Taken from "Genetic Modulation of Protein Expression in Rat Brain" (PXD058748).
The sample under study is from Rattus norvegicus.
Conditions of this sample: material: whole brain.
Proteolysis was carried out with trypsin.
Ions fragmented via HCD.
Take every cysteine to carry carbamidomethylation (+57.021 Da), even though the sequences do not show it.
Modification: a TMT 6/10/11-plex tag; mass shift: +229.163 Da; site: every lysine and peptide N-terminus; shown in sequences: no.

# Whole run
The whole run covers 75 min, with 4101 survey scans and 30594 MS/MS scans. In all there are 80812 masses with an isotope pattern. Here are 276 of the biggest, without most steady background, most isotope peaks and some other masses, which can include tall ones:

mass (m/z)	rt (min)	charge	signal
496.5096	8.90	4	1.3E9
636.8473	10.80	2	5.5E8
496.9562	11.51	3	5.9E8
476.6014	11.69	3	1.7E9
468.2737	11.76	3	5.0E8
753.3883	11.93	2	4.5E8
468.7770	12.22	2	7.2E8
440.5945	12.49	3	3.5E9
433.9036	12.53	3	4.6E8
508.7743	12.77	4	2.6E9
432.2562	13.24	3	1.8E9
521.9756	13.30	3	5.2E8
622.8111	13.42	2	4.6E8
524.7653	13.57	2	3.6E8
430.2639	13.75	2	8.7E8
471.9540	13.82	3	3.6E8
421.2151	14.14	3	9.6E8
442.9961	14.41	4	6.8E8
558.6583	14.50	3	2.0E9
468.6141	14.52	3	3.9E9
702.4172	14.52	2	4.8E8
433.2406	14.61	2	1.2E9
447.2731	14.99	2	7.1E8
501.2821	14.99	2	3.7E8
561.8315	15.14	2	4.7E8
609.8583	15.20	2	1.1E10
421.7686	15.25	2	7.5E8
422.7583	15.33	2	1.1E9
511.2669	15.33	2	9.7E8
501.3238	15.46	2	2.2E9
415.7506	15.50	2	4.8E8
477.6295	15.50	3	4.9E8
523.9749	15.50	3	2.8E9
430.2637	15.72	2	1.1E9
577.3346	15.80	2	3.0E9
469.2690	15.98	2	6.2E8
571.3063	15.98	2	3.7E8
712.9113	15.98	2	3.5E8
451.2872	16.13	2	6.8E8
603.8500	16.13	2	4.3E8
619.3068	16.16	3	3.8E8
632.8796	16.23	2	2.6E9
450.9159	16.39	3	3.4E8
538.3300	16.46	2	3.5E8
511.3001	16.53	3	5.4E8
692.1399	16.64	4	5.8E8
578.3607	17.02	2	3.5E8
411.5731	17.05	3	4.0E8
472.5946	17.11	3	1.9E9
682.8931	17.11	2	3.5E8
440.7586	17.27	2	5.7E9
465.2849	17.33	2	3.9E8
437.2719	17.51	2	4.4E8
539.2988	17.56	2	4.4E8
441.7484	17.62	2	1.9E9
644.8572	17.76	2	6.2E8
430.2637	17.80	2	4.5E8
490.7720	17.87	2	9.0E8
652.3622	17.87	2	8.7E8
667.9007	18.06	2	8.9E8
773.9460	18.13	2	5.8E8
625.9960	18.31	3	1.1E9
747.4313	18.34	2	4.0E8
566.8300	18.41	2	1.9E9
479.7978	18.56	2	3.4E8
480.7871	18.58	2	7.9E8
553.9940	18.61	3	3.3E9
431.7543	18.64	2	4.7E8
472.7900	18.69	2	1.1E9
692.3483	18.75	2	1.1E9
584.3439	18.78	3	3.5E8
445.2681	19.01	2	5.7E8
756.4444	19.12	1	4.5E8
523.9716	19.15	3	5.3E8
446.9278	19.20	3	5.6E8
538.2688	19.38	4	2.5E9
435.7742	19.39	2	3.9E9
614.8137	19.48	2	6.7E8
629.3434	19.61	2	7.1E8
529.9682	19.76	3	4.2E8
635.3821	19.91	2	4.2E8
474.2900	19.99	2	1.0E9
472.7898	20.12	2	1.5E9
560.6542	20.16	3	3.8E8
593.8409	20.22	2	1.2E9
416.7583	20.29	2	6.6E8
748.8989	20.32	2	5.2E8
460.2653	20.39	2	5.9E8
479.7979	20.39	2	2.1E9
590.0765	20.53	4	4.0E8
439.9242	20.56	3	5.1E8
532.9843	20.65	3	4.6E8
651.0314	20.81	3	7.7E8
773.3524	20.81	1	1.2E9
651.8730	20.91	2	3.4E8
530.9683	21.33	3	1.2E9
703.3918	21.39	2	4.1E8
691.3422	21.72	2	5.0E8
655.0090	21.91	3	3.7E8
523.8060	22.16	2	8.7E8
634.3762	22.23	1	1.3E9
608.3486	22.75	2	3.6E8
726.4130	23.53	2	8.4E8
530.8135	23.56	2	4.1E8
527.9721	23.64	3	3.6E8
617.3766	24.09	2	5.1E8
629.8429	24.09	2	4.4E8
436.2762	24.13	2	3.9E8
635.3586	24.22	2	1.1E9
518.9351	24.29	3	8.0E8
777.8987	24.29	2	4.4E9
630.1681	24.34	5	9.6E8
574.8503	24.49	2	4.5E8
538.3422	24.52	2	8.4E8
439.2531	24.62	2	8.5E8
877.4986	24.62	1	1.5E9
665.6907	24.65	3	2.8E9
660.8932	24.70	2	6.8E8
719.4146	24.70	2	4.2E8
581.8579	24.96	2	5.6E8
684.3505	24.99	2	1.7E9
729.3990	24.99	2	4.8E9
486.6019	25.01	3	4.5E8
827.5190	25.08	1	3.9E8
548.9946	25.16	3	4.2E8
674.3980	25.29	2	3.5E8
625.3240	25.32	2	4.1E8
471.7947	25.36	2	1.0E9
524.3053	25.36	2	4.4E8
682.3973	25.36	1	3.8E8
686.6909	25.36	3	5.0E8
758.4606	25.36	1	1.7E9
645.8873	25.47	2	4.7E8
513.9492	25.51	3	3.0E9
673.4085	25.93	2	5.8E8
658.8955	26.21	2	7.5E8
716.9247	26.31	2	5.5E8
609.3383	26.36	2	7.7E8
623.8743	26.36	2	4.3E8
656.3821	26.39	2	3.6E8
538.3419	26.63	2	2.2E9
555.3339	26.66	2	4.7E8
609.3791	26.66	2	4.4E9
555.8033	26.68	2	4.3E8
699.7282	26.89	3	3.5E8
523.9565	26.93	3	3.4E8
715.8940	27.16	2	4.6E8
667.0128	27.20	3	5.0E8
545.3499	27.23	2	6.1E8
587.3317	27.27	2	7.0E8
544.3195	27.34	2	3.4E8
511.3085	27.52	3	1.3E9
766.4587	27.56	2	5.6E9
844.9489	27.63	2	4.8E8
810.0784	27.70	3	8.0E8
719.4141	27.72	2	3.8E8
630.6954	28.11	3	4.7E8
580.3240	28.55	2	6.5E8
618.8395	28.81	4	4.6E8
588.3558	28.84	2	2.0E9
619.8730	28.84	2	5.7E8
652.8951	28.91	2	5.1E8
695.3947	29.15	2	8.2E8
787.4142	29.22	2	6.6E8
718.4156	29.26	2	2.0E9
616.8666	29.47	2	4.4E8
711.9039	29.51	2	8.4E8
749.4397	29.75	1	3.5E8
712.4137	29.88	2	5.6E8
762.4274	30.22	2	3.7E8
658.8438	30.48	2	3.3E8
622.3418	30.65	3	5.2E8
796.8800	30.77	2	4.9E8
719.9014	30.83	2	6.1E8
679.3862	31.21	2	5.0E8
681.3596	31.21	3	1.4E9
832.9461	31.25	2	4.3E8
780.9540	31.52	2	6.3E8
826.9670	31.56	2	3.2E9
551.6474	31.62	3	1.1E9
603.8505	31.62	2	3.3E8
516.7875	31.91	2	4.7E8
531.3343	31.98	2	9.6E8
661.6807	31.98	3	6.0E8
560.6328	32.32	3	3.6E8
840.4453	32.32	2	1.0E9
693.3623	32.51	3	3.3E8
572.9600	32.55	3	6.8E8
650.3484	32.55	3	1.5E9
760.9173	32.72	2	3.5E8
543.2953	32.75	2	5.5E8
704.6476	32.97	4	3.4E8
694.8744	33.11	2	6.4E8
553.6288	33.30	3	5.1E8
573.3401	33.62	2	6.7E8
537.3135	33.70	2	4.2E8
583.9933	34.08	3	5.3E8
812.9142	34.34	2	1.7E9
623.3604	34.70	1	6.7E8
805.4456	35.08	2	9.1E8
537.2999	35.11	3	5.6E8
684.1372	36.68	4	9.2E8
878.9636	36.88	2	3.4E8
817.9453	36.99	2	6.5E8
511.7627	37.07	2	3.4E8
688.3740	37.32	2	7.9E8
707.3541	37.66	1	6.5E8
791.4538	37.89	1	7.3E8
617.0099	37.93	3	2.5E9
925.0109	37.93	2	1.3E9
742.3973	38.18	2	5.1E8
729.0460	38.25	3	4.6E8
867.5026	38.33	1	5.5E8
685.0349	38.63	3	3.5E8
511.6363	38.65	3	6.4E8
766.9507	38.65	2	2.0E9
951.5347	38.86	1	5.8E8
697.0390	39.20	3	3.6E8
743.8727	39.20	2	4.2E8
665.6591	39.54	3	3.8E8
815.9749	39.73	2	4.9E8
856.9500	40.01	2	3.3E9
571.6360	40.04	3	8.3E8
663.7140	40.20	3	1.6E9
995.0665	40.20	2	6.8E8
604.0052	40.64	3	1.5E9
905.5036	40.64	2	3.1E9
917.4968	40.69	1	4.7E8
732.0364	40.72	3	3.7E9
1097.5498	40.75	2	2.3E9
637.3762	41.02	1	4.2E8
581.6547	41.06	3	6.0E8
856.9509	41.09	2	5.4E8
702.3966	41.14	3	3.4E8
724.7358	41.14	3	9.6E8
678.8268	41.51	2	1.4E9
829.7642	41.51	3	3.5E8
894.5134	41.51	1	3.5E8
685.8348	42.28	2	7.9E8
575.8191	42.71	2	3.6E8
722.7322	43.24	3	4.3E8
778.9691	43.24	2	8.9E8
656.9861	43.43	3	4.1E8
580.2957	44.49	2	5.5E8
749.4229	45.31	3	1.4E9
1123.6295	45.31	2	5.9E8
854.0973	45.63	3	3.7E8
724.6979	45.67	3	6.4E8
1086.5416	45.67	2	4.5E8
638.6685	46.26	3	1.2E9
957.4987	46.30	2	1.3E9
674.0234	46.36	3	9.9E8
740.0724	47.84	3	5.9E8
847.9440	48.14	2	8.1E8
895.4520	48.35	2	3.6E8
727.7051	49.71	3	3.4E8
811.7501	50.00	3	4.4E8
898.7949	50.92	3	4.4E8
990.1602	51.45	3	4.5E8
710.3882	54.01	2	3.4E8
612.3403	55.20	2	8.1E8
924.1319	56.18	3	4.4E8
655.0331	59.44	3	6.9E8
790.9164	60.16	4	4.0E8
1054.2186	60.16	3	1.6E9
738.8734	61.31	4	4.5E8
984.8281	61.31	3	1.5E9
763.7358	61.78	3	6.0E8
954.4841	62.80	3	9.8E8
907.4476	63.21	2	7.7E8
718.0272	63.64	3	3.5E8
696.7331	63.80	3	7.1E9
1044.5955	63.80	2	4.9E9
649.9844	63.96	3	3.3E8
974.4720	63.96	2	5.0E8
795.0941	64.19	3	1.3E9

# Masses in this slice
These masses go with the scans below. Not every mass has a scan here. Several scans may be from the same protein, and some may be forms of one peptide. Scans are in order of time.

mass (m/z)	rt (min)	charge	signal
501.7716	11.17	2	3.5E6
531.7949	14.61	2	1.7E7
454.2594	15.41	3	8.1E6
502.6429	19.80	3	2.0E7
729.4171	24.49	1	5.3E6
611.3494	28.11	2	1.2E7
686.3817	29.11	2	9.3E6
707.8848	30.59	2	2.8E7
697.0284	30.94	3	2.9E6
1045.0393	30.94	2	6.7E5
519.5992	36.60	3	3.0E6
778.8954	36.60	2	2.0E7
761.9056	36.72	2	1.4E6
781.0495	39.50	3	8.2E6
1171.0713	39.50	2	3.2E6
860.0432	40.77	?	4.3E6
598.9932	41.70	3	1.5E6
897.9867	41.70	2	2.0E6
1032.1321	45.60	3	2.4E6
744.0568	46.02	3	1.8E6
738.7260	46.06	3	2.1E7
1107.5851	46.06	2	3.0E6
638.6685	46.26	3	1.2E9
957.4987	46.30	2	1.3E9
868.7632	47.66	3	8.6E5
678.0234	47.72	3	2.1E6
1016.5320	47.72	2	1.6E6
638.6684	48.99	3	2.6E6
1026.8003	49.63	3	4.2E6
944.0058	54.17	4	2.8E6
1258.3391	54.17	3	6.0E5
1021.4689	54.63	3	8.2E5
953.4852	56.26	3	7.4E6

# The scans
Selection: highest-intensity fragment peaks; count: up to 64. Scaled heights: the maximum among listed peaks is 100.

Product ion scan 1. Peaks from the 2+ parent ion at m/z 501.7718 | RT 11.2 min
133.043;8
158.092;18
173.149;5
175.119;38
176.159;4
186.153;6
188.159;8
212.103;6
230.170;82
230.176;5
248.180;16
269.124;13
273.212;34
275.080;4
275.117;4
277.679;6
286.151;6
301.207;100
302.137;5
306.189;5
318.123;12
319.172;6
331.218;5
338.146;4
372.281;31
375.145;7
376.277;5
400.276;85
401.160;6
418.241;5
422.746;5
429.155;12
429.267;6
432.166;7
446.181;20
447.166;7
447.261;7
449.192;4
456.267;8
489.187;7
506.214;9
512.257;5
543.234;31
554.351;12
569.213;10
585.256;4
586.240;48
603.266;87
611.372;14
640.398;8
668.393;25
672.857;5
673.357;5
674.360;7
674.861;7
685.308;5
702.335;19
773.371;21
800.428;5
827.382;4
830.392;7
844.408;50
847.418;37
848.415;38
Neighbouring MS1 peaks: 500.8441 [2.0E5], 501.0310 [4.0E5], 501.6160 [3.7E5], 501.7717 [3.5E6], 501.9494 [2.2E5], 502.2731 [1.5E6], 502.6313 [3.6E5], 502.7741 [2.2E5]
Potential peptides:
1. AVPGGGCR (very high, 99%)
From: RBR-type E3 ubiquitin transferase (Rnf31, E9PU29)
Fragment annotation: 301.207 -> b1, 603.266 -> y6, 400.276 -> b2, 230.170 -> intact tag, 586.240 -> y6-NH3, 175.119 -> y1, 273.212 -> a1, 372.281 -> a2, 668.393 -> b6, 702.335 -> y7, 158.092 -> y1-NH3, 611.372 -> b5, 269.124 -> internal-PGGG, 429.155 -> internal-PGGGC, 318.123 -> y2-NH3, 554.351 -> b4, 506.214 -> y5, 133.043 -> C(cam) immonium, 640.398 -> a6, 375.145 -> y3-NH3, 489.187 -> y5-NH3, 432.166 -> y4-NH3, 212.103 -> internal-PGG, 685.308 -> y7-NH3, 302.137 -> y6++, 449.192 -> y4, 275.080 -> internal-GGC

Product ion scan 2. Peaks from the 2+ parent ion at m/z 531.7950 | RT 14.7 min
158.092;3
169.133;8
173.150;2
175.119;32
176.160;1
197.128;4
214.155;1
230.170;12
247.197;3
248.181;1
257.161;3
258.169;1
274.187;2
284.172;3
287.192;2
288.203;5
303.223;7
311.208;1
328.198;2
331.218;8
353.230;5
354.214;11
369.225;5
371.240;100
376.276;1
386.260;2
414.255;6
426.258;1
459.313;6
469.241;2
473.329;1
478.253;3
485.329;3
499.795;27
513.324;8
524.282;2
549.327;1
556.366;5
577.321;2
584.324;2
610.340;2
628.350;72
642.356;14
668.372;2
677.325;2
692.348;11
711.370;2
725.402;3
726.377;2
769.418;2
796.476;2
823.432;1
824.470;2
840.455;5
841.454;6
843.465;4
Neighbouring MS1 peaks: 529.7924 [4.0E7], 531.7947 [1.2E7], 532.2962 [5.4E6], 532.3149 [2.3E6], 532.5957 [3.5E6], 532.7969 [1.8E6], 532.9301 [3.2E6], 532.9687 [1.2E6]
Potential peptides:
1. TM(+15.99)VDPVR (very high, 99%)
From: Surfeit locus protein 1 (Surf4, A0A8L2UMZ7)
Fragment annotation: 371.240 -> y3, 628.350 -> b4-CH4SO, 175.119 -> y1, 499.795 -> p-CH4SO++, 230.170 -> intact tag, 354.214 -> y3-NH3, 692.348 -> b4, 331.218 -> b1, 169.133 -> internal-PV-CO, 513.324 -> b3-CH4SO, 303.223 -> a1, 414.255 -> b2-CH4SO, 353.230 -> y3-H2O, 197.128 -> internal-PV, 158.092 -> y1-NH3, 257.161 -> y2-NH3, 478.253 -> b2, 725.402 -> b5-CH4SO, 668.372 -> y6-CH4SO, 274.187 -> y2, 469.241 -> y4-NH3, 824.470 -> b6-CH4SO, 577.321 -> b3, 549.327 -> a3

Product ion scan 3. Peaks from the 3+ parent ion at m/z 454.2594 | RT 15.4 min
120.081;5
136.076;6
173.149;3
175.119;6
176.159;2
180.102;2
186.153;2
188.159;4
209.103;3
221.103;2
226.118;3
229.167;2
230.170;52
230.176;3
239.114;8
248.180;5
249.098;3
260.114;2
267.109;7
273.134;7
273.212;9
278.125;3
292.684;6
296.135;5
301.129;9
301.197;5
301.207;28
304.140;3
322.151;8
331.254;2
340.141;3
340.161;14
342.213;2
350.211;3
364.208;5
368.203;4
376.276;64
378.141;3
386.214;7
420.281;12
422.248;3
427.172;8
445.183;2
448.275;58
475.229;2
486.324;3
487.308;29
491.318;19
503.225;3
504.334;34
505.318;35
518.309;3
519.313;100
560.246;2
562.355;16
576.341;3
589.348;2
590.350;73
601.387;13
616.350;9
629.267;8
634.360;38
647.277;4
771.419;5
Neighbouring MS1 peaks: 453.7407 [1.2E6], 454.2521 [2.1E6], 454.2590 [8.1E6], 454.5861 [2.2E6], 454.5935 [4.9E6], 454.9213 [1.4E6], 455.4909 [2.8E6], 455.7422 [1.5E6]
Potential peptides:
1. AFAAHEEK (very high, 99%)
From: Nuclear receptor binding protein 2 (Nrbp2, D3ZA69)
Fragment annotation: 519.313 -> b3, 590.350 -> b4, 376.276 -> y1, 448.275 -> b2, 230.170 -> intact tag, 634.360 -> y3, 505.318 -> y2, 487.308 -> y2-H2O, 301.207 -> b1, 491.318 -> a3, 562.355 -> a4, 420.281 -> a2, 616.350 -> y3-H2O, 273.212 -> a1, 239.114 -> internal-HE-CO, 267.109 -> internal-HE, 386.214 -> y4++, 120.081 -> F immonium, 771.419 -> y4, 364.208 -> b5++, 209.103 -> internal-AH, 249.098 -> internal-HE-H2O

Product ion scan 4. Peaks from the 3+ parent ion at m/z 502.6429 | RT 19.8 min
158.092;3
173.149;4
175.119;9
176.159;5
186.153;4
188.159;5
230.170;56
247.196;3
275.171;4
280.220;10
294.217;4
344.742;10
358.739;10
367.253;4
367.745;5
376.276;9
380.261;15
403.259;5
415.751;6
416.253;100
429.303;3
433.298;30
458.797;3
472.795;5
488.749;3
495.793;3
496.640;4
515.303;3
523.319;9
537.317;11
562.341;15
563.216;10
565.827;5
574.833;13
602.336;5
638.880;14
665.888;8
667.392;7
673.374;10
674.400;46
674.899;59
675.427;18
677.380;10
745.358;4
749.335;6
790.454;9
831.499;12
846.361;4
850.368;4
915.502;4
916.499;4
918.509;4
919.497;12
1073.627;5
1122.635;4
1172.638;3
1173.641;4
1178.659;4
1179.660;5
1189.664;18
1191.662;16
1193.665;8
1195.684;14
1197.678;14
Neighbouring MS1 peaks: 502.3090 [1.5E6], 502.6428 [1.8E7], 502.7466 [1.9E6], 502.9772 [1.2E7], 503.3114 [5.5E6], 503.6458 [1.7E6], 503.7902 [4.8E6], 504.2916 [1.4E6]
Potential peptides:
1. KEDLEGK (very high, 99%)
From: Heat shock protein 105 kDa (Hsph1, Q66HA8)
Fragment annotation: 416.253 -> b3++, 230.170 -> intact tag, 433.298 -> y2, 675.427 -> y4, 562.341 -> y3, 919.497 -> y6, 831.499 -> b3, 537.317 -> b5++, 358.739 -> b2++, 376.276 -> y1, 790.454 -> y5, 472.795 -> b4++, 1073.627 -> b5, 565.827 -> b6++, 496.640 -> p-H2O+++, 294.217 -> b1++

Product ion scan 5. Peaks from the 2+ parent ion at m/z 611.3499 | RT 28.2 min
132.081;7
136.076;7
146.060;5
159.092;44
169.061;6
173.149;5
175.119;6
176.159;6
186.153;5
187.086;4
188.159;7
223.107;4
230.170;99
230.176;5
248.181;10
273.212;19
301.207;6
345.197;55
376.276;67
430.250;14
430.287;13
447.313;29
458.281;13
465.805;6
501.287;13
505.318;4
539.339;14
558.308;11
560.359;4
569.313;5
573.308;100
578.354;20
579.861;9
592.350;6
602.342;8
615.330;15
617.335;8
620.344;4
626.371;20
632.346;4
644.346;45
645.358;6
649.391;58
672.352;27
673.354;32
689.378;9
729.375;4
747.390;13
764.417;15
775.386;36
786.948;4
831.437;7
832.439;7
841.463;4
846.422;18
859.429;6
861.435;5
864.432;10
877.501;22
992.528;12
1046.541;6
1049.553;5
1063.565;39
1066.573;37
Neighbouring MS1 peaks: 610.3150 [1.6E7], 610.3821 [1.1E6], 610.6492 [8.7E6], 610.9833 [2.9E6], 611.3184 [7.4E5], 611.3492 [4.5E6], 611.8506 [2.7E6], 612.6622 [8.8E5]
Potential peptides:
1. DLDAMAK (very high, 99%)
From: Surfeit locus protein 1 (Surf4, A0A8L2UMZ7)
Fragment annotation: 573.308 -> b3, 230.170 -> intact tag, 376.276 -> y1, 649.391 -> y4, 345.197 -> b1, 644.346 -> b4, 775.386 -> b5, 447.313 -> y2, 877.501 -> y6, 578.354 -> y3, 846.422 -> b6, 764.417 -> y5, 430.250 -> y6-H2O++, 458.281 -> b2, 747.390 -> y5-NH3, 430.287 -> a2, 602.342 -> p-H2O++

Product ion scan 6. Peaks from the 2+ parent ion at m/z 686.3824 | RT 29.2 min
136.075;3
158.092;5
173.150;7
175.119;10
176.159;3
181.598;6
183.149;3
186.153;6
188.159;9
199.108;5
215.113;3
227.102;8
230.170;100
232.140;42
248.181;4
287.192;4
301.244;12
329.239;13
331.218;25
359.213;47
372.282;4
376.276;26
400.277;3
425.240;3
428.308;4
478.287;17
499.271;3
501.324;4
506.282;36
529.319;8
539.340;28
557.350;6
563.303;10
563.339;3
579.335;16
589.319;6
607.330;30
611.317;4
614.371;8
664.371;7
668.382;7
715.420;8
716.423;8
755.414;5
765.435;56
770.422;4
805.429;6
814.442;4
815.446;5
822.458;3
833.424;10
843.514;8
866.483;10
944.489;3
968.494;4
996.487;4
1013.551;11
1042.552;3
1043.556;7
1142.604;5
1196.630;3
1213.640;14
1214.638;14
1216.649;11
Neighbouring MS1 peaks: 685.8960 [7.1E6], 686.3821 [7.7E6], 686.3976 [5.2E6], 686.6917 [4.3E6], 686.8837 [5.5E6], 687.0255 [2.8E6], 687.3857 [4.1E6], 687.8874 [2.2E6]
Potential peptides:
1. EFTPEYK (very high, 99%)
From: Inositol hexakisphosphate kinase 1 (Ip6k1, Q9ESM0)
Fragment annotation: 230.170 -> intact tag, 765.435 -> y4, 359.213 -> b1, 506.282 -> b2, 607.330 -> b3, 539.340 -> y2, 376.276 -> y1, 331.218 -> a1, 478.287 -> a2, 579.335 -> a3, 1013.551 -> y6, 833.424 -> b5, 866.483 -> y5, 227.102 -> internal-PE, 668.382 -> y3, 805.429 -> a5, 589.319 -> b3-H2O, 199.108 -> internal-TP, 996.487 -> b6, 968.494 -> a6, 136.075 -> Y immonium

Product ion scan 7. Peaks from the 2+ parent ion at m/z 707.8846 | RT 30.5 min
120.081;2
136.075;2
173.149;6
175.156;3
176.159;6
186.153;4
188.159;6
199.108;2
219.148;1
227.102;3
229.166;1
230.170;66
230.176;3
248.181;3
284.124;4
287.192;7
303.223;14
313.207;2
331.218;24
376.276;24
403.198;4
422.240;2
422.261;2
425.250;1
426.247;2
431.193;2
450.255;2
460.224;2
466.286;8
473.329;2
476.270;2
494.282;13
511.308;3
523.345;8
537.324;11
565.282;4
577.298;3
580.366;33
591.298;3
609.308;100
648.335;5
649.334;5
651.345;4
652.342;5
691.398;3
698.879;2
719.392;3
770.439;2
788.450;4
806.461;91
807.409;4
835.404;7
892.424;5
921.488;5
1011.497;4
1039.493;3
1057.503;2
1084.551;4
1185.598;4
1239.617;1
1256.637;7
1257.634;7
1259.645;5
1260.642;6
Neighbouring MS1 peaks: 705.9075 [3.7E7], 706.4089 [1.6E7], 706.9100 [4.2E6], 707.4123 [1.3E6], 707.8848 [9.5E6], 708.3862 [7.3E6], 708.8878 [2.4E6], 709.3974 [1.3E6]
Potential peptides:
1. TYDPEGFK (very high, 99%)
From: Diphosphoinositol polyphosphate phosphohydrolase 3-alpha (Nudt11, D3ZYH3)
Fragment annotation: 609.308 -> b3, 806.461 -> y5, 230.170 -> intact tag, 580.366 -> y3, 331.218 -> b1, 376.276 -> y1, 303.223 -> a1, 494.282 -> b2, 523.345 -> y2, 466.286 -> a2, 835.404 -> b5, 921.488 -> y6, 892.424 -> b6, 284.124 -> internal-PEG, 1084.551 -> y7, 1011.497 -> a7, 807.409 -> a5, 788.450 -> y5-H2O, 591.298 -> b3-H2O, 1039.493 -> b7, 227.102 -> internal-PE, 691.398 -> y4-H2O, 136.075 -> Y immonium, 476.270 -> b2-H2O, 199.108 -> internal-PE-CO, 431.193 -> internal-PEGF, 120.081 -> F immonium, 698.879 -> p-H2O++

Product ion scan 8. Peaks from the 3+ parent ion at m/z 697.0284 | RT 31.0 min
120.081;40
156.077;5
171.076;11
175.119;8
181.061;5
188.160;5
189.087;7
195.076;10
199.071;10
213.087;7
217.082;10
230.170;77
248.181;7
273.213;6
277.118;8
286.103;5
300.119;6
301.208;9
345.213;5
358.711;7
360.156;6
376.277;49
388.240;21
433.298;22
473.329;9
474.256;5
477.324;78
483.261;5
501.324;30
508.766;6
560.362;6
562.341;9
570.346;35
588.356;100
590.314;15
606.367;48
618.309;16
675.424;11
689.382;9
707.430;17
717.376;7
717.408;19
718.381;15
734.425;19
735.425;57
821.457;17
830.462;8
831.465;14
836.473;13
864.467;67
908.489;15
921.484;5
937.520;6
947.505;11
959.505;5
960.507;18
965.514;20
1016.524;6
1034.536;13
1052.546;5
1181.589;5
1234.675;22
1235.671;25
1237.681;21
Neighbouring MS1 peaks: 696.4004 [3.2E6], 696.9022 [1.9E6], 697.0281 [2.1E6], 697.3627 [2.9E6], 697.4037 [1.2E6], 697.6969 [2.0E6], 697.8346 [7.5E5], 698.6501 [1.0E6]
Potential peptides:
1. ASLSFETSESSQETK (very high, 99%)
From: Inositol hexakisphosphate kinase 1 (Ip6k1, Q9ESM0)
Fragment annotation: 588.356 -> b4, 477.324 -> y2, 230.170 -> intact tag, 864.467 -> b6, 735.425 -> b5, 376.277 -> y1, 606.367 -> y3, 120.081 -> F immonium, 570.346 -> b4-H2O, 501.324 -> b3, 388.240 -> b2, 965.514 -> b7, 734.425 -> y4, 717.408 -> b5-H2O, 821.457 -> y5, 707.430 -> a5, 908.489 -> y6, 836.473 -> a6, 1034.536 -> b8-H2O, 947.505 -> b7-H2O, 171.076 -> internal-TS-H2O, 199.071 -> internal-SE-H2O, 217.082 -> internal-SE, 473.329 -> a3, 301.208 -> b1, 277.118 -> internal-FE, 189.087 -> internal-TS, 358.711 -> y4-H2O++, 937.520 -> a7, 273.213 -> a1, 560.362 -> a4, 1052.546 -> b8, 1181.589 -> b9

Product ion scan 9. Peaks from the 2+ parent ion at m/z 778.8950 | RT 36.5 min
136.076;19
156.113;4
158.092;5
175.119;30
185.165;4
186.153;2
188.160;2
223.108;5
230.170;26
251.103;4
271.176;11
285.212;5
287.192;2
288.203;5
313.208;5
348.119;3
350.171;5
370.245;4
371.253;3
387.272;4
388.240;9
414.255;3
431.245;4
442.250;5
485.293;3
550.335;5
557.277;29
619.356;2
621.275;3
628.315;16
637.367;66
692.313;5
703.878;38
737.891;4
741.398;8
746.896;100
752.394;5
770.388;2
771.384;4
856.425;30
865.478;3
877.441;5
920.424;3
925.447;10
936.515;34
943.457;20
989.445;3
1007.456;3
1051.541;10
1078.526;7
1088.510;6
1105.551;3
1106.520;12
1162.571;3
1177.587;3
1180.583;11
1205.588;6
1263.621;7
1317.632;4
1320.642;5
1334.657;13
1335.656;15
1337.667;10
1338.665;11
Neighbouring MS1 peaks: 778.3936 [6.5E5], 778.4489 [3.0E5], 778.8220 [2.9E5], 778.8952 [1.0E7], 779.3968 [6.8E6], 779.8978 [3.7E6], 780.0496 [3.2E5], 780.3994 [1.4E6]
Potential peptides:
1. M(+15.99)EDALDSYVIR (very high, 99%)
From: Propionyl-CoA carboxylase alpha chain, mitochondrial (Pcca, P14882)
Fragment annotation: 746.896 -> p-CH4SO++, 637.367 -> y5, 936.515 -> y8, 856.425 -> b6-CH4SO, 175.119 -> y1, 557.277 -> b3-CH4SO, 230.170 -> intact tag, 943.457 -> b7-CH4SO, 136.076 -> Y immonium, 628.315 -> b4-CH4SO, 1106.520 -> b8-CH4SO, 1180.583 -> y10, 271.176 -> y2-NH3, 1051.541 -> y9, 741.398 -> b5-CH4SO, 1205.588 -> b9-CH4SO, 442.250 -> b2-CH4SO, 350.171 -> internal-SYV, 692.313 -> b4, 158.092 -> y1-NH3, 550.335 -> y4, 288.203 -> y2, 752.394 -> y6, 370.245 -> y3-NH3, 387.272 -> y3, 1007.456 -> b7, 621.275 -> b3, 865.478 -> y7, 920.424 -> b6, 1162.571 -> y10-H2O, 989.445 -> b7-H2O, 619.356 -> y5-H2O, 770.388 -> p-NH3++

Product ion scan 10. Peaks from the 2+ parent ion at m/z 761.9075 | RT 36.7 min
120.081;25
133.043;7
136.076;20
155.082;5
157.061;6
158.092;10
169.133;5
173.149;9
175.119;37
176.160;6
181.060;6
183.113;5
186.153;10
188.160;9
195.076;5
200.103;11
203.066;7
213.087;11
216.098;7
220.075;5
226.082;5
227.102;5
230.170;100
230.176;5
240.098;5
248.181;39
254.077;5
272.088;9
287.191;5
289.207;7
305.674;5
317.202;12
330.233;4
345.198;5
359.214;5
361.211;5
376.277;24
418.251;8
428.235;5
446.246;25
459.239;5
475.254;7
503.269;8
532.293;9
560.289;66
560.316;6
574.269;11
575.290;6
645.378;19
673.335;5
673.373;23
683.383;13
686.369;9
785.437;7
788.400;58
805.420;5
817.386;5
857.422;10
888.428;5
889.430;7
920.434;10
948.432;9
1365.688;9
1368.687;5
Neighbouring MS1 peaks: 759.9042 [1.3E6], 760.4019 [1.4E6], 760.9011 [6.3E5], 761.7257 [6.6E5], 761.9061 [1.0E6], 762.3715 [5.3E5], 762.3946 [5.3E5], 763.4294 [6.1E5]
Potential peptides:
1. NDDVSGAFVTLR (high, 90%)
From: A-type voltage-gated potassium channel KCND1 (Kcnd1, D3ZYK3)
Fragment annotation: 230.170 -> intact tag, 175.119 -> y1, 120.081 -> F immonium, 574.269 -> b3, 158.092 -> y1-NH3, 888.428 -> b7, 459.239 -> b2, 673.335 -> b4, 345.198 -> y6-NH3++, 817.386 -> b6

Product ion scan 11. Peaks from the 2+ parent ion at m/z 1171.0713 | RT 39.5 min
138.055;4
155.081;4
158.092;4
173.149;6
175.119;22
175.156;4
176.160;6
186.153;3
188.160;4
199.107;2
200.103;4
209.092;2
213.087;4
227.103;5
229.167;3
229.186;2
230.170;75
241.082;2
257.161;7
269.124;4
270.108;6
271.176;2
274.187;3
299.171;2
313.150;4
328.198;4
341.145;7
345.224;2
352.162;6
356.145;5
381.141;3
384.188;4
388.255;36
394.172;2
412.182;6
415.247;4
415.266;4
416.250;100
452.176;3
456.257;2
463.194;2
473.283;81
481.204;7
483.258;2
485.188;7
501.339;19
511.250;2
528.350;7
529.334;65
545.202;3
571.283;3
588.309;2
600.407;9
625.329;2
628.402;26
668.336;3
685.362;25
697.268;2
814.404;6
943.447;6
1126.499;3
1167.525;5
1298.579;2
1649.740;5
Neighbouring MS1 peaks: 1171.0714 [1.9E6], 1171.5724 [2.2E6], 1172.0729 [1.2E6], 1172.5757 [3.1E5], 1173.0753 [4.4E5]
Potential peptides:
1. WIVPGGGM(+15.99)EPEEEPDGAAVR (very high, 99%)
From: Diphosphoinositol polyphosphate phosphohydrolase 3-alpha (Nudt11, D3ZYH3)
Fragment annotation: 416.250 -> b1, 473.283 -> y5, 230.170 -> intact tag, 529.334 -> b2, 388.255 -> a1, 628.402 -> b3, 685.362 -> y7, 175.119 -> y1, 501.339 -> a2, 600.407 -> a3, 257.161 -> y2-NH3, 341.145 -> internal-PDGA, 485.188 -> internal-EPEE, 943.447 -> y9, 270.108 -> internal-PDG, 412.182 -> internal-PDGAA, 814.404 -> y8, 1649.740 -> y17-CH4SO, 227.103 -> internal-EP, 356.145 -> internal-EPE, 328.198 -> y3-NH3, 155.081 -> internal-PG, 213.087 -> internal-PD, 158.092 -> y1-NH3, 269.124 -> internal-PGGG, 200.103 -> internal-GAA, 668.336 -> y7-NH3, 571.283 -> y6-NH3, 545.202 -> internal-PGGGM(+15.99)E, 274.187 -> y2, 299.171 -> internal-GAAV, 199.107 -> internal-EP-CO, 588.309 -> y6, 456.257 -> y5-NH3, 511.250 -> internal-PDGAAV, 1298.579 -> y12, 209.092 -> internal-EP-H2O, 697.268 -> internal-PEEEPD, 345.224 -> y3

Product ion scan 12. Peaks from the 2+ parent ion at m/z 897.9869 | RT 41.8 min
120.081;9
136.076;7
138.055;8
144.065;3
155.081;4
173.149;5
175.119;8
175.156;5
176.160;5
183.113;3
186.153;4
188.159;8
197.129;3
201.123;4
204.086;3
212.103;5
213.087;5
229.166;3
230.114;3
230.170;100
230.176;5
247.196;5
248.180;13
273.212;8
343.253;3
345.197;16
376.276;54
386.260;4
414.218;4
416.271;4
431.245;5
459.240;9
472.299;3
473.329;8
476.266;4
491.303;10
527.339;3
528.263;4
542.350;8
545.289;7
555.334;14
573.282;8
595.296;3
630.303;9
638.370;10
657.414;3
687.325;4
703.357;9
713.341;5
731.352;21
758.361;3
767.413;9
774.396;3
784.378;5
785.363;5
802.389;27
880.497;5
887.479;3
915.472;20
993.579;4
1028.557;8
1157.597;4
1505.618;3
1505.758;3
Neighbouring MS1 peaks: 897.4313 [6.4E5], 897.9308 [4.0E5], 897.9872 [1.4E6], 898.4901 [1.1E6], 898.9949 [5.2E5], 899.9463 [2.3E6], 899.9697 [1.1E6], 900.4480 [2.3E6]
Potential peptides:
1. DNNGTALLEFDK (very high, 99%)
From: Inositol polyphosphate-5-phosphatase A (Inpp5a, D3ZZX1)
Fragment annotation: 230.170 -> intact tag, 376.276 -> y1, 802.389 -> b6, 731.352 -> b5, 915.472 -> b7, 345.197 -> b1, 638.370 -> y3, 491.303 -> y2, 120.081 -> F immonium, 703.357 -> a5, 767.413 -> y4, 630.303 -> b4, 459.240 -> b2, 573.282 -> b3, 1028.557 -> b8, 545.289 -> a3, 713.341 -> b5-H2O, 431.245 -> a2, 784.378 -> b6-H2O, 212.103 -> internal-GTA-H2O, 880.497 -> y5, 785.363 -> b6-NH3, 1157.597 -> b9, 993.579 -> y6, 887.479 -> a7, 774.396 -> a6, 230.114 -> internal-GTA

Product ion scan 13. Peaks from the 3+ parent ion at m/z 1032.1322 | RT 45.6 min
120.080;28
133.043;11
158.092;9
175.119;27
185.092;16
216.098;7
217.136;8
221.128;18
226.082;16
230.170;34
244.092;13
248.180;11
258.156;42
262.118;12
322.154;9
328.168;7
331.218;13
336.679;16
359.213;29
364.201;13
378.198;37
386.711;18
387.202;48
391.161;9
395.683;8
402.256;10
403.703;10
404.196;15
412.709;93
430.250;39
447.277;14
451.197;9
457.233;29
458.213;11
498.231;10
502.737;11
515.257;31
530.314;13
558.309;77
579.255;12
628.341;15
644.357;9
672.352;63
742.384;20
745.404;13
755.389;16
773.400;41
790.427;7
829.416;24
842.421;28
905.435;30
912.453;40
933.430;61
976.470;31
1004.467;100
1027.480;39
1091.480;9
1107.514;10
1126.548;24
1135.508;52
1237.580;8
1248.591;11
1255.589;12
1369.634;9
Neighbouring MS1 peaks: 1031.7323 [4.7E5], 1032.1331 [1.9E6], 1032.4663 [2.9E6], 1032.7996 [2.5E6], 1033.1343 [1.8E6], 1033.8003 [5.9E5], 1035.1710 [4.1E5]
Potential peptides:
1. EAQNTCAMLTTFNEVDM(+15.99)SNIQEM(+15.99)R (very high, 99%)
From: Dihydrolipoyllysine-residue succinyltransferase component of 2-oxoglutarate dehydrogenase complex, mitochondrial (Dlst, Q01205)
Fragment annotation: 1004.467 -> b7, 558.309 -> b3, 672.352 -> b4, 933.430 -> b6, 1135.508 -> b8, 258.156 -> y2-CH4SO, 773.400 -> b5, 430.250 -> b2, 230.170 -> intact tag, 515.257 -> y4-CH4SO, 976.470 -> a7, 905.435 -> a6, 359.213 -> b1, 120.080 -> F immonium, 175.119 -> y1, 829.416 -> y7-CH4SO, 742.384 -> y6-CH4SO, 226.082 -> internal-NE-H2O, 755.389 -> b5-H2O, 628.341 -> y5-CH4SO, 244.092 -> internal-NE, 745.404 -> a5, 530.314 -> a3, 331.218 -> a1, 579.255 -> y4, 262.118 -> internal-FN, 1248.591 -> b9, 133.043 -> C(cam) immonium, 402.256 -> a2, 1107.514 -> a8, 391.161 -> internal-FNE, 322.154 -> y2, 644.357 -> a4, 158.092 -> y1-NH3, 451.197 -> y3, 1091.480 -> y9-CH4SO, 216.098 -> internal-NT

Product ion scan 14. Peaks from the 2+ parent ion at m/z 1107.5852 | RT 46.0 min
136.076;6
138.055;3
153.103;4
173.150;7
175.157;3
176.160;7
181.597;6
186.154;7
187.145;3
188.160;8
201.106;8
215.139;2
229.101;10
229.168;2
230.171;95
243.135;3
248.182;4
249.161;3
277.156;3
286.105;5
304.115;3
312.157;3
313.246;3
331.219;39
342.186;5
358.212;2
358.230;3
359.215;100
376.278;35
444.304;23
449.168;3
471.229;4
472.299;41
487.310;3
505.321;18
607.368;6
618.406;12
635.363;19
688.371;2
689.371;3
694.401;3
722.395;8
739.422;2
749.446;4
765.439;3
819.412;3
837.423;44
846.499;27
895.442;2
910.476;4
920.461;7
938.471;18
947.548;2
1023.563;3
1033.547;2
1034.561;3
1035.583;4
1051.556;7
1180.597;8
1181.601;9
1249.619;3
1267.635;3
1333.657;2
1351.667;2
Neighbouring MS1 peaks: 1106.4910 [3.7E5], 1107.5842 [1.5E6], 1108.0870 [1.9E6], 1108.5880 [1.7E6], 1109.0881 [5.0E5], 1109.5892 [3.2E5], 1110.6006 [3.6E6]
Potential peptides:
1. EIYSDTLESTPMLEK (very high, 99%)
From: Inositol polyphosphate-5-phosphatase A (Inpp5a, D3ZZX1)
Fragment annotation: 359.215 -> b1, 230.171 -> intact tag, 837.423 -> b5, 472.299 -> b2, 331.219 -> a1, 376.278 -> y1, 846.499 -> y5, 444.304 -> a2, 635.363 -> b3, 938.471 -> b6, 505.321 -> y2, 618.406 -> y3, 229.101 -> internal-PM, 1181.601 -> b8 isotope, 722.395 -> b4, 1180.597 -> b8, 201.106 -> internal-PM-CO, 1051.556 -> b7, 920.461 -> b6-H2O, 607.368 -> a3, 136.076 -> Y immonium, 286.105 -> internal-SDT-H2O, 342.186 -> internal-PML, 910.476 -> a6, 471.229 -> internal-PMLE, 749.446 -> y4, 487.310 -> y2-H2O, 243.135 -> internal-LE, 304.115 -> internal-SDT, 187.145 -> internal-TL-CO, 1249.619 -> b9-H2O, 249.161 -> internal-IY-CO, 694.401 -> a4, 1023.563 -> a7, 819.412 -> b5-H2O, 1267.635 -> b9, 277.156 -> internal-IY, 1033.547 -> b7-H2O, 947.548 -> y6, 215.139 -> internal-TL

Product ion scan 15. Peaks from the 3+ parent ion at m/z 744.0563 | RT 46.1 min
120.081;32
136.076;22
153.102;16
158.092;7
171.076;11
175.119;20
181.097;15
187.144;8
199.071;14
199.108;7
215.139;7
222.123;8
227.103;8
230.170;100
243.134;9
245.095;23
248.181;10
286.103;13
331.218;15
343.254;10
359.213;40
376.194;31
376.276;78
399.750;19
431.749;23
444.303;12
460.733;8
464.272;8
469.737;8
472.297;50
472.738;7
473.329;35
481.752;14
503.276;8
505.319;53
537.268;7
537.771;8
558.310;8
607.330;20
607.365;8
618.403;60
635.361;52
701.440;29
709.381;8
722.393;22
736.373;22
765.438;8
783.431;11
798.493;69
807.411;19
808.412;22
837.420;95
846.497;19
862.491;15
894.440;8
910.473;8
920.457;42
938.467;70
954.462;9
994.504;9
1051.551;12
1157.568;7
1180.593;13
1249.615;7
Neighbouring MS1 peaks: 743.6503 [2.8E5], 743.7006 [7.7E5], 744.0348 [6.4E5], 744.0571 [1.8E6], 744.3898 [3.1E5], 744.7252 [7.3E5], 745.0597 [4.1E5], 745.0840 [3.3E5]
Compared with scan 14, this peptide measures about 15.99 Da heavier. Shared peaks include that scan's b4, b5, b6, b7, b8, y1, y2 and y3. Shifted by that mass: scan 14's y4 to 765.438, y5 to 862.491.
Potential peptides:
1. EIYSDTLESTPM(+15.99)LEK (very high, 99%)
From: Inositol polyphosphate-5-phosphatase A (Inpp5a, D3ZZX1)
Fragment annotation: 230.170 -> intact tag, 837.420 -> b5, 376.276 -> y1, 938.467 -> b6, 798.493 -> y5-CH4SO, 618.403 -> y3, 505.319 -> y2, 635.361 -> b3, 472.297 -> b2, 920.457 -> b6-H2O, 359.213 -> b1, 701.440 -> y4-CH4SO, 431.749 -> y5++, 245.095 -> internal-PM(+15.99), 136.076 -> Y immonium, 722.393 -> b4, 399.750 -> y5-CH4SO++, 331.218 -> a1, 862.491 -> y5, 181.097 -> internal-TP-H2O, 1180.593 -> b8, 444.303 -> a2, 1051.551 -> b7, 243.134 -> internal-LE, 910.473 -> a6, 765.438 -> y4, 607.365 -> a3, 187.144 -> internal-TL-CO, 199.108 -> internal-TP, 1249.615 -> b9-H2O, 215.139 -> internal-TL
Looks chimeric with: YVDEAHQYILEFDGGSR, 3+, precursor 743.37. Ions: 175.119 -> y1, 376.194 -> y4, 607.330 -> b3, 736.373 -> b4, 807.411 -> b5

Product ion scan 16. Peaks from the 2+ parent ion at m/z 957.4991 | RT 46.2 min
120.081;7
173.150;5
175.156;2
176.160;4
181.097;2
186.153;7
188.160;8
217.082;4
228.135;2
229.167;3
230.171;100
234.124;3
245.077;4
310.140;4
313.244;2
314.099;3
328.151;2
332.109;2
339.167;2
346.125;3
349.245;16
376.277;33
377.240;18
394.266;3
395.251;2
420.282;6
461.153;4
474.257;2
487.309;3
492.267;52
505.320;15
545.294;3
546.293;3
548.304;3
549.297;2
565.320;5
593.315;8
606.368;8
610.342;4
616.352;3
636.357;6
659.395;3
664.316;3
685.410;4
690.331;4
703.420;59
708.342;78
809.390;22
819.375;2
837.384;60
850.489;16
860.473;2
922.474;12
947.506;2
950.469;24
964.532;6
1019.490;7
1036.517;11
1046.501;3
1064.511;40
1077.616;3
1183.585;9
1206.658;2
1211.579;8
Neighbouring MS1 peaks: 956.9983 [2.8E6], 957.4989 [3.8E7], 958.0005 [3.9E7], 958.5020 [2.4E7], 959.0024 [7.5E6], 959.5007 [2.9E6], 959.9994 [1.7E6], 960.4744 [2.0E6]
Potential peptides:
1. FDTDELNFPTEK (very high, 99%)
From: Sodium/potassium-transporting ATPase subunit alpha-2 (Atp1a2, P06686)
Fragment annotation: 230.171 -> intact tag, 708.342 -> b4, 837.384 -> b5, 703.420 -> y4, 492.267 -> b2, 1064.511 -> b7, 376.277 -> y1, 950.469 -> b6, 809.390 -> a5, 377.240 -> b1, 850.489 -> y5, 349.245 -> a1, 505.320 -> y2, 922.474 -> a6, 1036.517 -> a7, 1183.585 -> a8, 593.315 -> b3, 606.368 -> y3, 1211.579 -> b8, 120.081 -> F immonium, 964.532 -> y6, 565.320 -> a3, 690.331 -> b4-H2O, 685.410 -> y4-H2O, 245.077 -> internal-DE, 310.140 -> internal-PTE-H2O, 461.153 -> internal-DTDE, 217.082 -> internal-DT, 1046.501 -> b7-H2O, 487.309 -> y2-H2O, 1077.616 -> y7, 346.125 -> internal-TDE, 314.099 -> internal-DTD-H2O, 1206.658 -> y8, 819.375 -> b5-H2O, 332.109 -> internal-DTD, 228.135 -> internal-LN, 947.506 -> y6-NH3, 328.151 -> internal-PTE, 474.257 -> b2-H2O

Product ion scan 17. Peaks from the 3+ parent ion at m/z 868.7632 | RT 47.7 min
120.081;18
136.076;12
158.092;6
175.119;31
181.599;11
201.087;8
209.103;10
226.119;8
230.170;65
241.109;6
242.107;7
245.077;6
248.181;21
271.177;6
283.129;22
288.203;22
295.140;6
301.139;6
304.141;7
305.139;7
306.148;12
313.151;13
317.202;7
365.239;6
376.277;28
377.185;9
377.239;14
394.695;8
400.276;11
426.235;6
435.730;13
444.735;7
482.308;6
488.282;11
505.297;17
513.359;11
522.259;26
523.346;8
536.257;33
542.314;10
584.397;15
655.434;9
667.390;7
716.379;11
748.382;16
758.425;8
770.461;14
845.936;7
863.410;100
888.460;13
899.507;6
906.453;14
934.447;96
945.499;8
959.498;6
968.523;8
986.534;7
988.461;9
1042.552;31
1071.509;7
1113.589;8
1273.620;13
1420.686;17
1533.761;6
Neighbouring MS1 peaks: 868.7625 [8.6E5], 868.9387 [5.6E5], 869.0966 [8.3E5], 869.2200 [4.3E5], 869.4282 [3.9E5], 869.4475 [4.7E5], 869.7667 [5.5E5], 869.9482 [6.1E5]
Potential peptides:
1. FQQDDAHIFCAPSQLEAEIR (very high, 99%)
From: Threonine--tRNA ligase, mitochondrial (Tars2, Q68FW7)
Fragment annotation: 863.410 -> b5, 934.447 -> b6, 230.170 -> intact tag, 536.257 -> b7++, 1042.552 -> y9, 175.119 -> y1, 288.203 -> y2, 120.081 -> F immonium, 505.297 -> b2, 1420.686 -> y12, 748.382 -> b4, 377.239 -> b1, 906.453 -> a6, 1273.620 -> y11, 313.151 -> internal-PSQ, 488.282 -> y4, 209.103 -> internal-AH, 945.499 -> y8, 201.087 -> internal-EA, 1113.589 -> y10, 1071.509 -> b7, 295.140 -> internal-PSQ-H2O, 426.235 -> internal-PSQL, 271.177 -> y2-NH3, 158.092 -> y1-NH3, 1533.761 -> y13

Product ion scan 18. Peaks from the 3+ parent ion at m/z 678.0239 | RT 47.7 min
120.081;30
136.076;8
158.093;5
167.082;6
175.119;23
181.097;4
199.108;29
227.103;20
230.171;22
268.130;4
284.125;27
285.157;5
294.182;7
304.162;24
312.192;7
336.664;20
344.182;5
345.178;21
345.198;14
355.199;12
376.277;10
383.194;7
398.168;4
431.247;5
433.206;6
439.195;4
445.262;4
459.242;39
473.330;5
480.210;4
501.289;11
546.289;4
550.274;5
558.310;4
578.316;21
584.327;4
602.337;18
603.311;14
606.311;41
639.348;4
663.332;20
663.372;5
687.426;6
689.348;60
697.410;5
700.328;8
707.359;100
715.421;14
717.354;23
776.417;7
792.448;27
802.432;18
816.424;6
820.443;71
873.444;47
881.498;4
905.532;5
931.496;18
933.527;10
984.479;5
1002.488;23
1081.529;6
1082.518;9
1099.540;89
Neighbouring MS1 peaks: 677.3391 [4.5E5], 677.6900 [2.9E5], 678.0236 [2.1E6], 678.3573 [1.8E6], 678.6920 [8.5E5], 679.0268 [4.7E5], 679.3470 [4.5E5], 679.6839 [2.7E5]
Potential peptides:
1. DNFTLIPEGVNGIEER (very high, 99%)
From: Dihydropyrimidinase-related protein 1 (Crmp1, Q62950)
Fragment annotation: 707.359 -> b4, 1099.540 -> y10, 820.443 -> b5, 689.348 -> b4-H2O, 873.444 -> y8, 606.311 -> b3, 459.242 -> b2, 120.081 -> F immonium, 199.108 -> internal-PE-CO, 284.125 -> internal-PEG, 792.448 -> a5, 304.162 -> y2, 175.119 -> y1, 717.354 -> y6, 1002.488 -> y9, 230.171 -> intact tag, 578.316 -> a3, 227.103 -> internal-PE, 802.432 -> b5-H2O, 603.311 -> y5, 345.198 -> b1, 933.527 -> b6, 1082.518 -> y10-NH3, 700.328 -> y6-NH3, 383.194 -> internal-PEGV, 1081.529 -> y10-H2O, 433.206 -> y3, 816.424 -> y7, 905.532 -> a6, 431.247 -> a2, 984.479 -> y9-H2O, 550.274 -> y10++, 285.157 -> internal-NGI, 158.093 -> y1-NH3, 546.289 -> y4

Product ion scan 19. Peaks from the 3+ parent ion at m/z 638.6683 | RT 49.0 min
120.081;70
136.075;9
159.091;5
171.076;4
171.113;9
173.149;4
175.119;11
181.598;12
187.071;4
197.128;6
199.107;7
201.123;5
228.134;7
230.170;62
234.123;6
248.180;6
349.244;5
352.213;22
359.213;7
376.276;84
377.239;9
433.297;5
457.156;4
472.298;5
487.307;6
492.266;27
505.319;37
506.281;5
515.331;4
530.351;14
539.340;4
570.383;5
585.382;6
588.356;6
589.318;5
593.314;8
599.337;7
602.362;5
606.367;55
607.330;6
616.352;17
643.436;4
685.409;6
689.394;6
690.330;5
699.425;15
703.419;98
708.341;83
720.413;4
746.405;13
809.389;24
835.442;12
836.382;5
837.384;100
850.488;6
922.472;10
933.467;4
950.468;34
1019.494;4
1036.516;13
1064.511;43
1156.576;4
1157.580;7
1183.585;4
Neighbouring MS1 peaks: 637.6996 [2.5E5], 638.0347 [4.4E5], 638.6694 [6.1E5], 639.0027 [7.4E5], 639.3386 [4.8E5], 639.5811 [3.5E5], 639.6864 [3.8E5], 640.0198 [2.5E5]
The same neutral mass as scan 16, in a different charge state, but 3 min later. The peaks in common include that scan's b5, b6, b7, y1, y2, y3, y4 and y5.
Potential peptides:
1. FDTDELNFPTEK (very high, 99%)
From: Sodium/potassium-transporting ATPase subunit alpha-2 (Atp1a2, P06686)
Fragment annotation: 837.384 -> b5, 703.419 -> y4, 376.276 -> y1, 708.341 -> b4, 120.081 -> F immonium, 230.170 -> intact tag, 606.367 -> y3, 1064.511 -> b7, 505.319 -> y2, 950.468 -> b6, 492.266 -> b2, 809.389 -> a5, 352.213 -> y4++, 1036.516 -> a7, 922.472 -> a6, 377.239 -> b1, 171.113 -> internal-PT-CO, 593.314 -> b3, 199.107 -> internal-PT, 228.134 -> internal-LN, 487.307 -> y2-H2O, 685.409 -> y4-H2O, 588.356 -> y3-H2O, 850.488 -> y5, 349.244 -> a1, 690.330 -> b4-H2O

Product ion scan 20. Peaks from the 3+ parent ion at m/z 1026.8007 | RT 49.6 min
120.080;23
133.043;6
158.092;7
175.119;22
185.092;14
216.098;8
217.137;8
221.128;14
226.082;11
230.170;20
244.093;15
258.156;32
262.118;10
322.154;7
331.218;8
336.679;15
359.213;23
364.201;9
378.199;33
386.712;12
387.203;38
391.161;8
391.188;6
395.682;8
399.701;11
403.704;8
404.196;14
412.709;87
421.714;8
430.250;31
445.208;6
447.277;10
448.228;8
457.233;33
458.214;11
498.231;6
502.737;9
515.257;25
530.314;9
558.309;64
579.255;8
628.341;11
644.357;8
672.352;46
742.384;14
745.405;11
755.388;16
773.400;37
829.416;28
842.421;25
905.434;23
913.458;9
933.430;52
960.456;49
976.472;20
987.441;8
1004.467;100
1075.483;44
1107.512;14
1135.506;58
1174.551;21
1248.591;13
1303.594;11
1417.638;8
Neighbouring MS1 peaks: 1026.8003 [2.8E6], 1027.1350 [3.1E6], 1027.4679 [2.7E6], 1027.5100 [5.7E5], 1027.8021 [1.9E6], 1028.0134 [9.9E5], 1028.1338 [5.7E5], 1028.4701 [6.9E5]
Against scan 13, this peptide measures about 15.99 Da lighter. Shared peaks include that scan's b5, b6, b7, b8, b9, y1, y2 and y4.
Potential peptides:
1. EAQNTCAMLTTFNEVDMSNIQEM(+15.99)R (high, 95%)
From: Dihydrolipoyllysine-residue succinyltransferase component of 2-oxoglutarate dehydrogenase complex, mitochondrial (Dlst, Q01205)
Fragment annotation: 1004.467 -> b7, 558.309 -> b3, 1135.506 -> b8, 933.430 -> b6, 960.456 -> y8-CH4SO, 672.352 -> b4, 1075.483 -> y9-CH4SO, 773.400 -> b5, 258.156 -> y2-CH4SO, 430.250 -> b2, 829.416 -> y7-CH4SO, 515.257 -> y4-CH4SO, 905.434 -> a6, 120.080 -> F immonium, 359.213 -> b1, 175.119 -> y1, 1174.551 -> y10-CH4SO, 976.472 -> a7, 230.170 -> intact tag, 755.388 -> b5-H2O, 1107.512 -> a8, 742.384 -> y6-CH4SO, 1248.591 -> b9, 628.341 -> y5-CH4SO, 745.405 -> a5, 1303.594 -> y11-CH4SO, 530.314 -> a3, 1417.638 -> y12-CH4SO, 391.161 -> internal-FNE, 331.218 -> a1, 987.441 -> b7-NH3, 644.357 -> a4, 579.255 -> y4, 158.092 -> y1-NH3, 322.154 -> y2, 133.043 -> C(cam) immonium

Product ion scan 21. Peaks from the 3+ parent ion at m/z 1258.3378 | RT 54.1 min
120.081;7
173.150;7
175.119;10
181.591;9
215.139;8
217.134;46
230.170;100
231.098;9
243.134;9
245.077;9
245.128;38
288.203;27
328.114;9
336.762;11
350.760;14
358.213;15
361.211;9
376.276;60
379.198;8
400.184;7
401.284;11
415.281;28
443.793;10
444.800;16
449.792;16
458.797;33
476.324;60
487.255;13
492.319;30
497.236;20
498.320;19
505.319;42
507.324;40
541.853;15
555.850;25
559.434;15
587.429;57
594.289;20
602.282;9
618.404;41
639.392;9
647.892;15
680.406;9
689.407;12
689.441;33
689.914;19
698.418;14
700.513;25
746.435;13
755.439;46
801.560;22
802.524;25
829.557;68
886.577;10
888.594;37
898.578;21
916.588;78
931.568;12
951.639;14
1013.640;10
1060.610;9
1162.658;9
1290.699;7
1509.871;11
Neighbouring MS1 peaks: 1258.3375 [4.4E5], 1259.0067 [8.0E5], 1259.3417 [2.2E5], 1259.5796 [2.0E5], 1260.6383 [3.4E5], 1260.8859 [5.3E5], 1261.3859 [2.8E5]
Potential peptides:
1. KLESPPPSTNPFLEDETAAETEELALEK (very high, 99%)
From: Vacuolar protein sorting-associated protein 53 homolog (Vps53, A6HGU5)
Fragment annotation: 230.170 -> intact tag, 916.588 -> b4, 829.557 -> b3, 376.276 -> y1, 587.429 -> b1, 217.134 -> internal-PF-CO, 755.439 -> b10++, 505.319 -> y2, 618.404 -> y3, 507.324 -> b5++, 245.128 -> internal-PF, 888.594 -> a4, 689.441 -> y4, 458.797 -> b4++, 415.281 -> b3++, 700.513 -> b2, 555.850 -> b6++, 802.524 -> y5, 801.560 -> a3, 898.578 -> b4-H2O, 497.236 -> internal-PPSTN, 594.289 -> internal-PPPSTN, 689.914 -> b9-H2O++ isotope, 498.320 -> b5-H2O++, 449.792 -> b4-H2O++, 647.892 -> b8++, 559.434 -> a1, 358.213 -> internal-PFL, 350.760 -> b2++, 698.418 -> b9++, 746.435 -> b10-H2O++, 487.255 -> internal-PFLE, 689.407 -> b9-H2O++, 931.568 -> y6, 1509.871 -> b10, 1013.640 -> b5, 245.077 -> internal-ED, 602.282 -> internal-PFLED, 231.098 -> internal-ET, 1060.610 -> y7, 243.134 -> internal-LE, 215.139 -> internal-LE-CO, 379.198 -> internal-SPPP, 400.184 -> internal-PSTN, 1290.699 -> y9, 120.081 -> F immonium

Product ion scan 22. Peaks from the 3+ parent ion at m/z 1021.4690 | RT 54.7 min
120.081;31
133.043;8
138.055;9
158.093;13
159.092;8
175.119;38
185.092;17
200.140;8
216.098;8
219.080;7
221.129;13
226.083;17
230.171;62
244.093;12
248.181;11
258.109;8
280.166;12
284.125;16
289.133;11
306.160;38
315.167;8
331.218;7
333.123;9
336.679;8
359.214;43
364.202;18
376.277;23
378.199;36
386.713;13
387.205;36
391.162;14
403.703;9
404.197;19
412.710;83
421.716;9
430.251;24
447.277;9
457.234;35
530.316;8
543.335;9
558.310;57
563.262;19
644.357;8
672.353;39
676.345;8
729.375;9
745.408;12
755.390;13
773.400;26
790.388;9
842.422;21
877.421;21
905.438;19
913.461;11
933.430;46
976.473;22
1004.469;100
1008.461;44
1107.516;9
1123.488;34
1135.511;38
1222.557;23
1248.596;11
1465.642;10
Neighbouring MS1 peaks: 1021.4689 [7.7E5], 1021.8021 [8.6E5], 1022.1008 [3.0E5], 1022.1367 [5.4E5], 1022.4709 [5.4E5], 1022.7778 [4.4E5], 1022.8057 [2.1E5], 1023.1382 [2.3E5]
Compared with scan 20, this peptide measures about 16.00 Da lighter. Recurring here: scan 20's b3, b4, b5, b6, b7, b8, b9 and y1. Moved by the same mass: scan 20's y2 to 306.160, y4 to 563.262.
Potential peptides:
1. EAQNTCAMLTTFNEVDMSNIQEMR (very high, 99%)
From: Dihydrolipoyllysine-residue succinyltransferase component of 2-oxoglutarate dehydrogenase complex, mitochondrial (Dlst, Q01205)
Fragment annotation: 1004.469 -> b7, 230.171 -> intact tag, 558.310 -> b3, 933.430 -> b6, 1008.461 -> y8, 359.214 -> b1, 672.353 -> b4, 1135.511 -> b8, 306.160 -> y2, 175.119 -> y1, 1123.488 -> y9, 120.081 -> F immonium, 773.400 -> b5, 430.251 -> b2, 1222.557 -> y10, 976.473 -> a7, 877.421 -> y7, 563.262 -> y4, 905.438 -> a6, 226.083 -> internal-NE-H2O, 391.162 -> internal-FNE, 158.093 -> y1-NH3, 755.390 -> b5-H2O, 244.093 -> internal-NE, 745.408 -> a5, 289.133 -> y2-NH3, 1248.596 -> b9, 1465.642 -> y12, 1107.516 -> a8, 333.123 -> internal-TCA, 790.388 -> y6, 216.098 -> internal-NT, 258.109 -> internal-QE, 676.345 -> y5, 530.316 -> a3, 644.357 -> a4, 133.043 -> C(cam) immonium, 315.167 -> internal-SNI, 219.080 -> internal-MS, 331.218 -> a1

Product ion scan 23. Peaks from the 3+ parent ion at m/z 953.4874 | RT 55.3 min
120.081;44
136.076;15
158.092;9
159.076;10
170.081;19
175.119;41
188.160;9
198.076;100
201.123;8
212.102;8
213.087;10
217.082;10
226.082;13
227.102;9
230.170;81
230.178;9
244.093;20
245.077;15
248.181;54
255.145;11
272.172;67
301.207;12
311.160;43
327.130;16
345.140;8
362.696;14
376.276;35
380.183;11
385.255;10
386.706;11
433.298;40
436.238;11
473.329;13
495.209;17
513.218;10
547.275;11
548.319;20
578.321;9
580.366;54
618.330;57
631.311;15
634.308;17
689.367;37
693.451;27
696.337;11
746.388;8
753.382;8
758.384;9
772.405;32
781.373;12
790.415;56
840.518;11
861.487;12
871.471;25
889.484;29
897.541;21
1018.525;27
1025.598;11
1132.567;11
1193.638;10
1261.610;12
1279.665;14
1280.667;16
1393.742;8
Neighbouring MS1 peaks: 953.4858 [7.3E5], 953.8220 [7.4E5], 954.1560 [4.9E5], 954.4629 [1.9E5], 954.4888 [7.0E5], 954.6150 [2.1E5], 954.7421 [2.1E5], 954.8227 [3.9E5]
Potential peptides:
1. ATTDATVENETGADEVQGFLFGK (very high, 99%)
From: UDP-glucose glycoprotein glucosyltransferase 2 (ENSRNOG00000063112, A0A8I6AAP2)
Fragment annotation: 230.170 -> intact tag, 618.330 -> b4, 790.415 -> b6, 580.366 -> y3, 120.081 -> F immonium, 433.298 -> y2, 689.367 -> b5, 376.276 -> y1, 772.405 -> b6-H2O, 889.484 -> b7, 693.451 -> y4, 1018.525 -> b8, 871.471 -> b7-H2O, 897.541 -> y6, 244.093 -> internal-GAD, 327.130 -> internal-NET-H2O, 861.487 -> a7, 301.207 -> b1, 1261.610 -> b10, 1132.567 -> b9, 1025.598 -> y7, 840.518 -> y5, 345.140 -> internal-NET

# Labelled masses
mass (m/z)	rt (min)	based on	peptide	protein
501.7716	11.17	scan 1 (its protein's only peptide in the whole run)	AVPGGGCR	Rnf31 (rests on one peptide)
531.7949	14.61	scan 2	TM(+15.99)VDPVR	Surf4
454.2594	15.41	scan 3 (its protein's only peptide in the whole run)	AFAAHEEK	Nrbp2 (rests on one peptide)
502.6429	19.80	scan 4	KEDLEGK	Hsph1
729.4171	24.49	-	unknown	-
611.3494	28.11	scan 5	DLDAMAK	Surf4
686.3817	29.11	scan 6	EFTPEYK	Ip6k1
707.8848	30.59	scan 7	TYDPEGFK	Nudt11
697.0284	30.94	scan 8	ASLSFETSESSQETK	Ip6k1
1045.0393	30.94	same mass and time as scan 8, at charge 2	ASLSFETSESSQETK	Ip6k1
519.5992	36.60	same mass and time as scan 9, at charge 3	M(+15.99)EDALDSYVIR	Pcca
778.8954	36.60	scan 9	M(+15.99)EDALDSYVIR	Pcca
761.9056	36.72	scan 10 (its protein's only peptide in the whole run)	NDDVSGAFVTLR	Kcnd1 (rests on one peptide)
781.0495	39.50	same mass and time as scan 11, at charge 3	WIVPGGGM(+15.99)EPEEEPDGAAVR	Nudt11
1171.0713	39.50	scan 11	WIVPGGGM(+15.99)EPEEEPDGAAVR	Nudt11
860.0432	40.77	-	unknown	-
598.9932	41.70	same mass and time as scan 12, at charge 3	DNNGTALLEFDK	Inpp5a
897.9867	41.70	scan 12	DNNGTALLEFDK	Inpp5a
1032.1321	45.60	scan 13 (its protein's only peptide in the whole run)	EAQNTCAMLTTFNEVDM(+15.99)SNIQEM(+15.99)R	Dlst (rests on one peptide)
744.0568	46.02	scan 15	EIYSDTLESTPM(+15.99)LEK	Inpp5a
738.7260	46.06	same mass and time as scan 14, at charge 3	EIYSDTLESTPMLEK	Inpp5a
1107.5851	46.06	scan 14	EIYSDTLESTPMLEK	Inpp5a
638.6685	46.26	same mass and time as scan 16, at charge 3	FDTDELNFPTEK	Atp1a2
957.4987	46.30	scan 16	FDTDELNFPTEK	Atp1a2
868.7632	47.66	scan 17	FQQDDAHIFCAPSQLEAEIR	Tars2
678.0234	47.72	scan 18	DNFTLIPEGVNGIEER	Crmp1
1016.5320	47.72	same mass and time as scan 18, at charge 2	DNFTLIPEGVNGIEER	Crmp1
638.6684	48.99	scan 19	FDTDELNFPTEK	Atp1a2
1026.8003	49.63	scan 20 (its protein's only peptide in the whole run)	EAQNTCAMLTTFNEVDMSNIQEM(+15.99)R	Dlst (rests on one peptide)
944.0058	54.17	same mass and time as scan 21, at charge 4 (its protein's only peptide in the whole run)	KLESPPPSTNPFLEDETAAETEELALEK	Vps53 (rests on one peptide)
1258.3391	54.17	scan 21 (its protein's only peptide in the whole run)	KLESPPPSTNPFLEDETAAETEELALEK	Vps53 (rests on one peptide)
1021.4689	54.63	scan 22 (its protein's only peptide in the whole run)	EAQNTCAMLTTFNEVDMSNIQEMR	Dlst (rests on one peptide)
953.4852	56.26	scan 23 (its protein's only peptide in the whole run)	ATTDATVENETGADEVQGFLFGK	UDP-glucose glycoprotein glucosyltransferase 2 (A0A8I6AAP2) (rests on one peptide)

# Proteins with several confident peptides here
- Scans 2 and 5: 2 peptides of Surfeit locus protein 1 (Surf4, A0A8L2UMZ7). These scans cover residues 575-581 and 667-673 of its 741 residues.
- Scans 6 and 8: 2 peptides of Inositol hexakisphosphate kinase 1 (Ip6k1, Q9ESM0). These scans cover residues 68-74 and 136-150 of its 433 residues.
- Scans 7 and 11: 2 peptides of Diphosphoinositol polyphosphate phosphohydrolase 3-alpha (Nudt11, D3ZYH3). These scans cover residues 10-17 and 45-64 of its 164 residues.
- Scans 12, 14 and 15: 2 peptides of Inositol polyphosphate-5-phosphatase A (Inpp5a, D3ZZX1). These scans cover residues 134-148 and 296-307 of its 412 residues.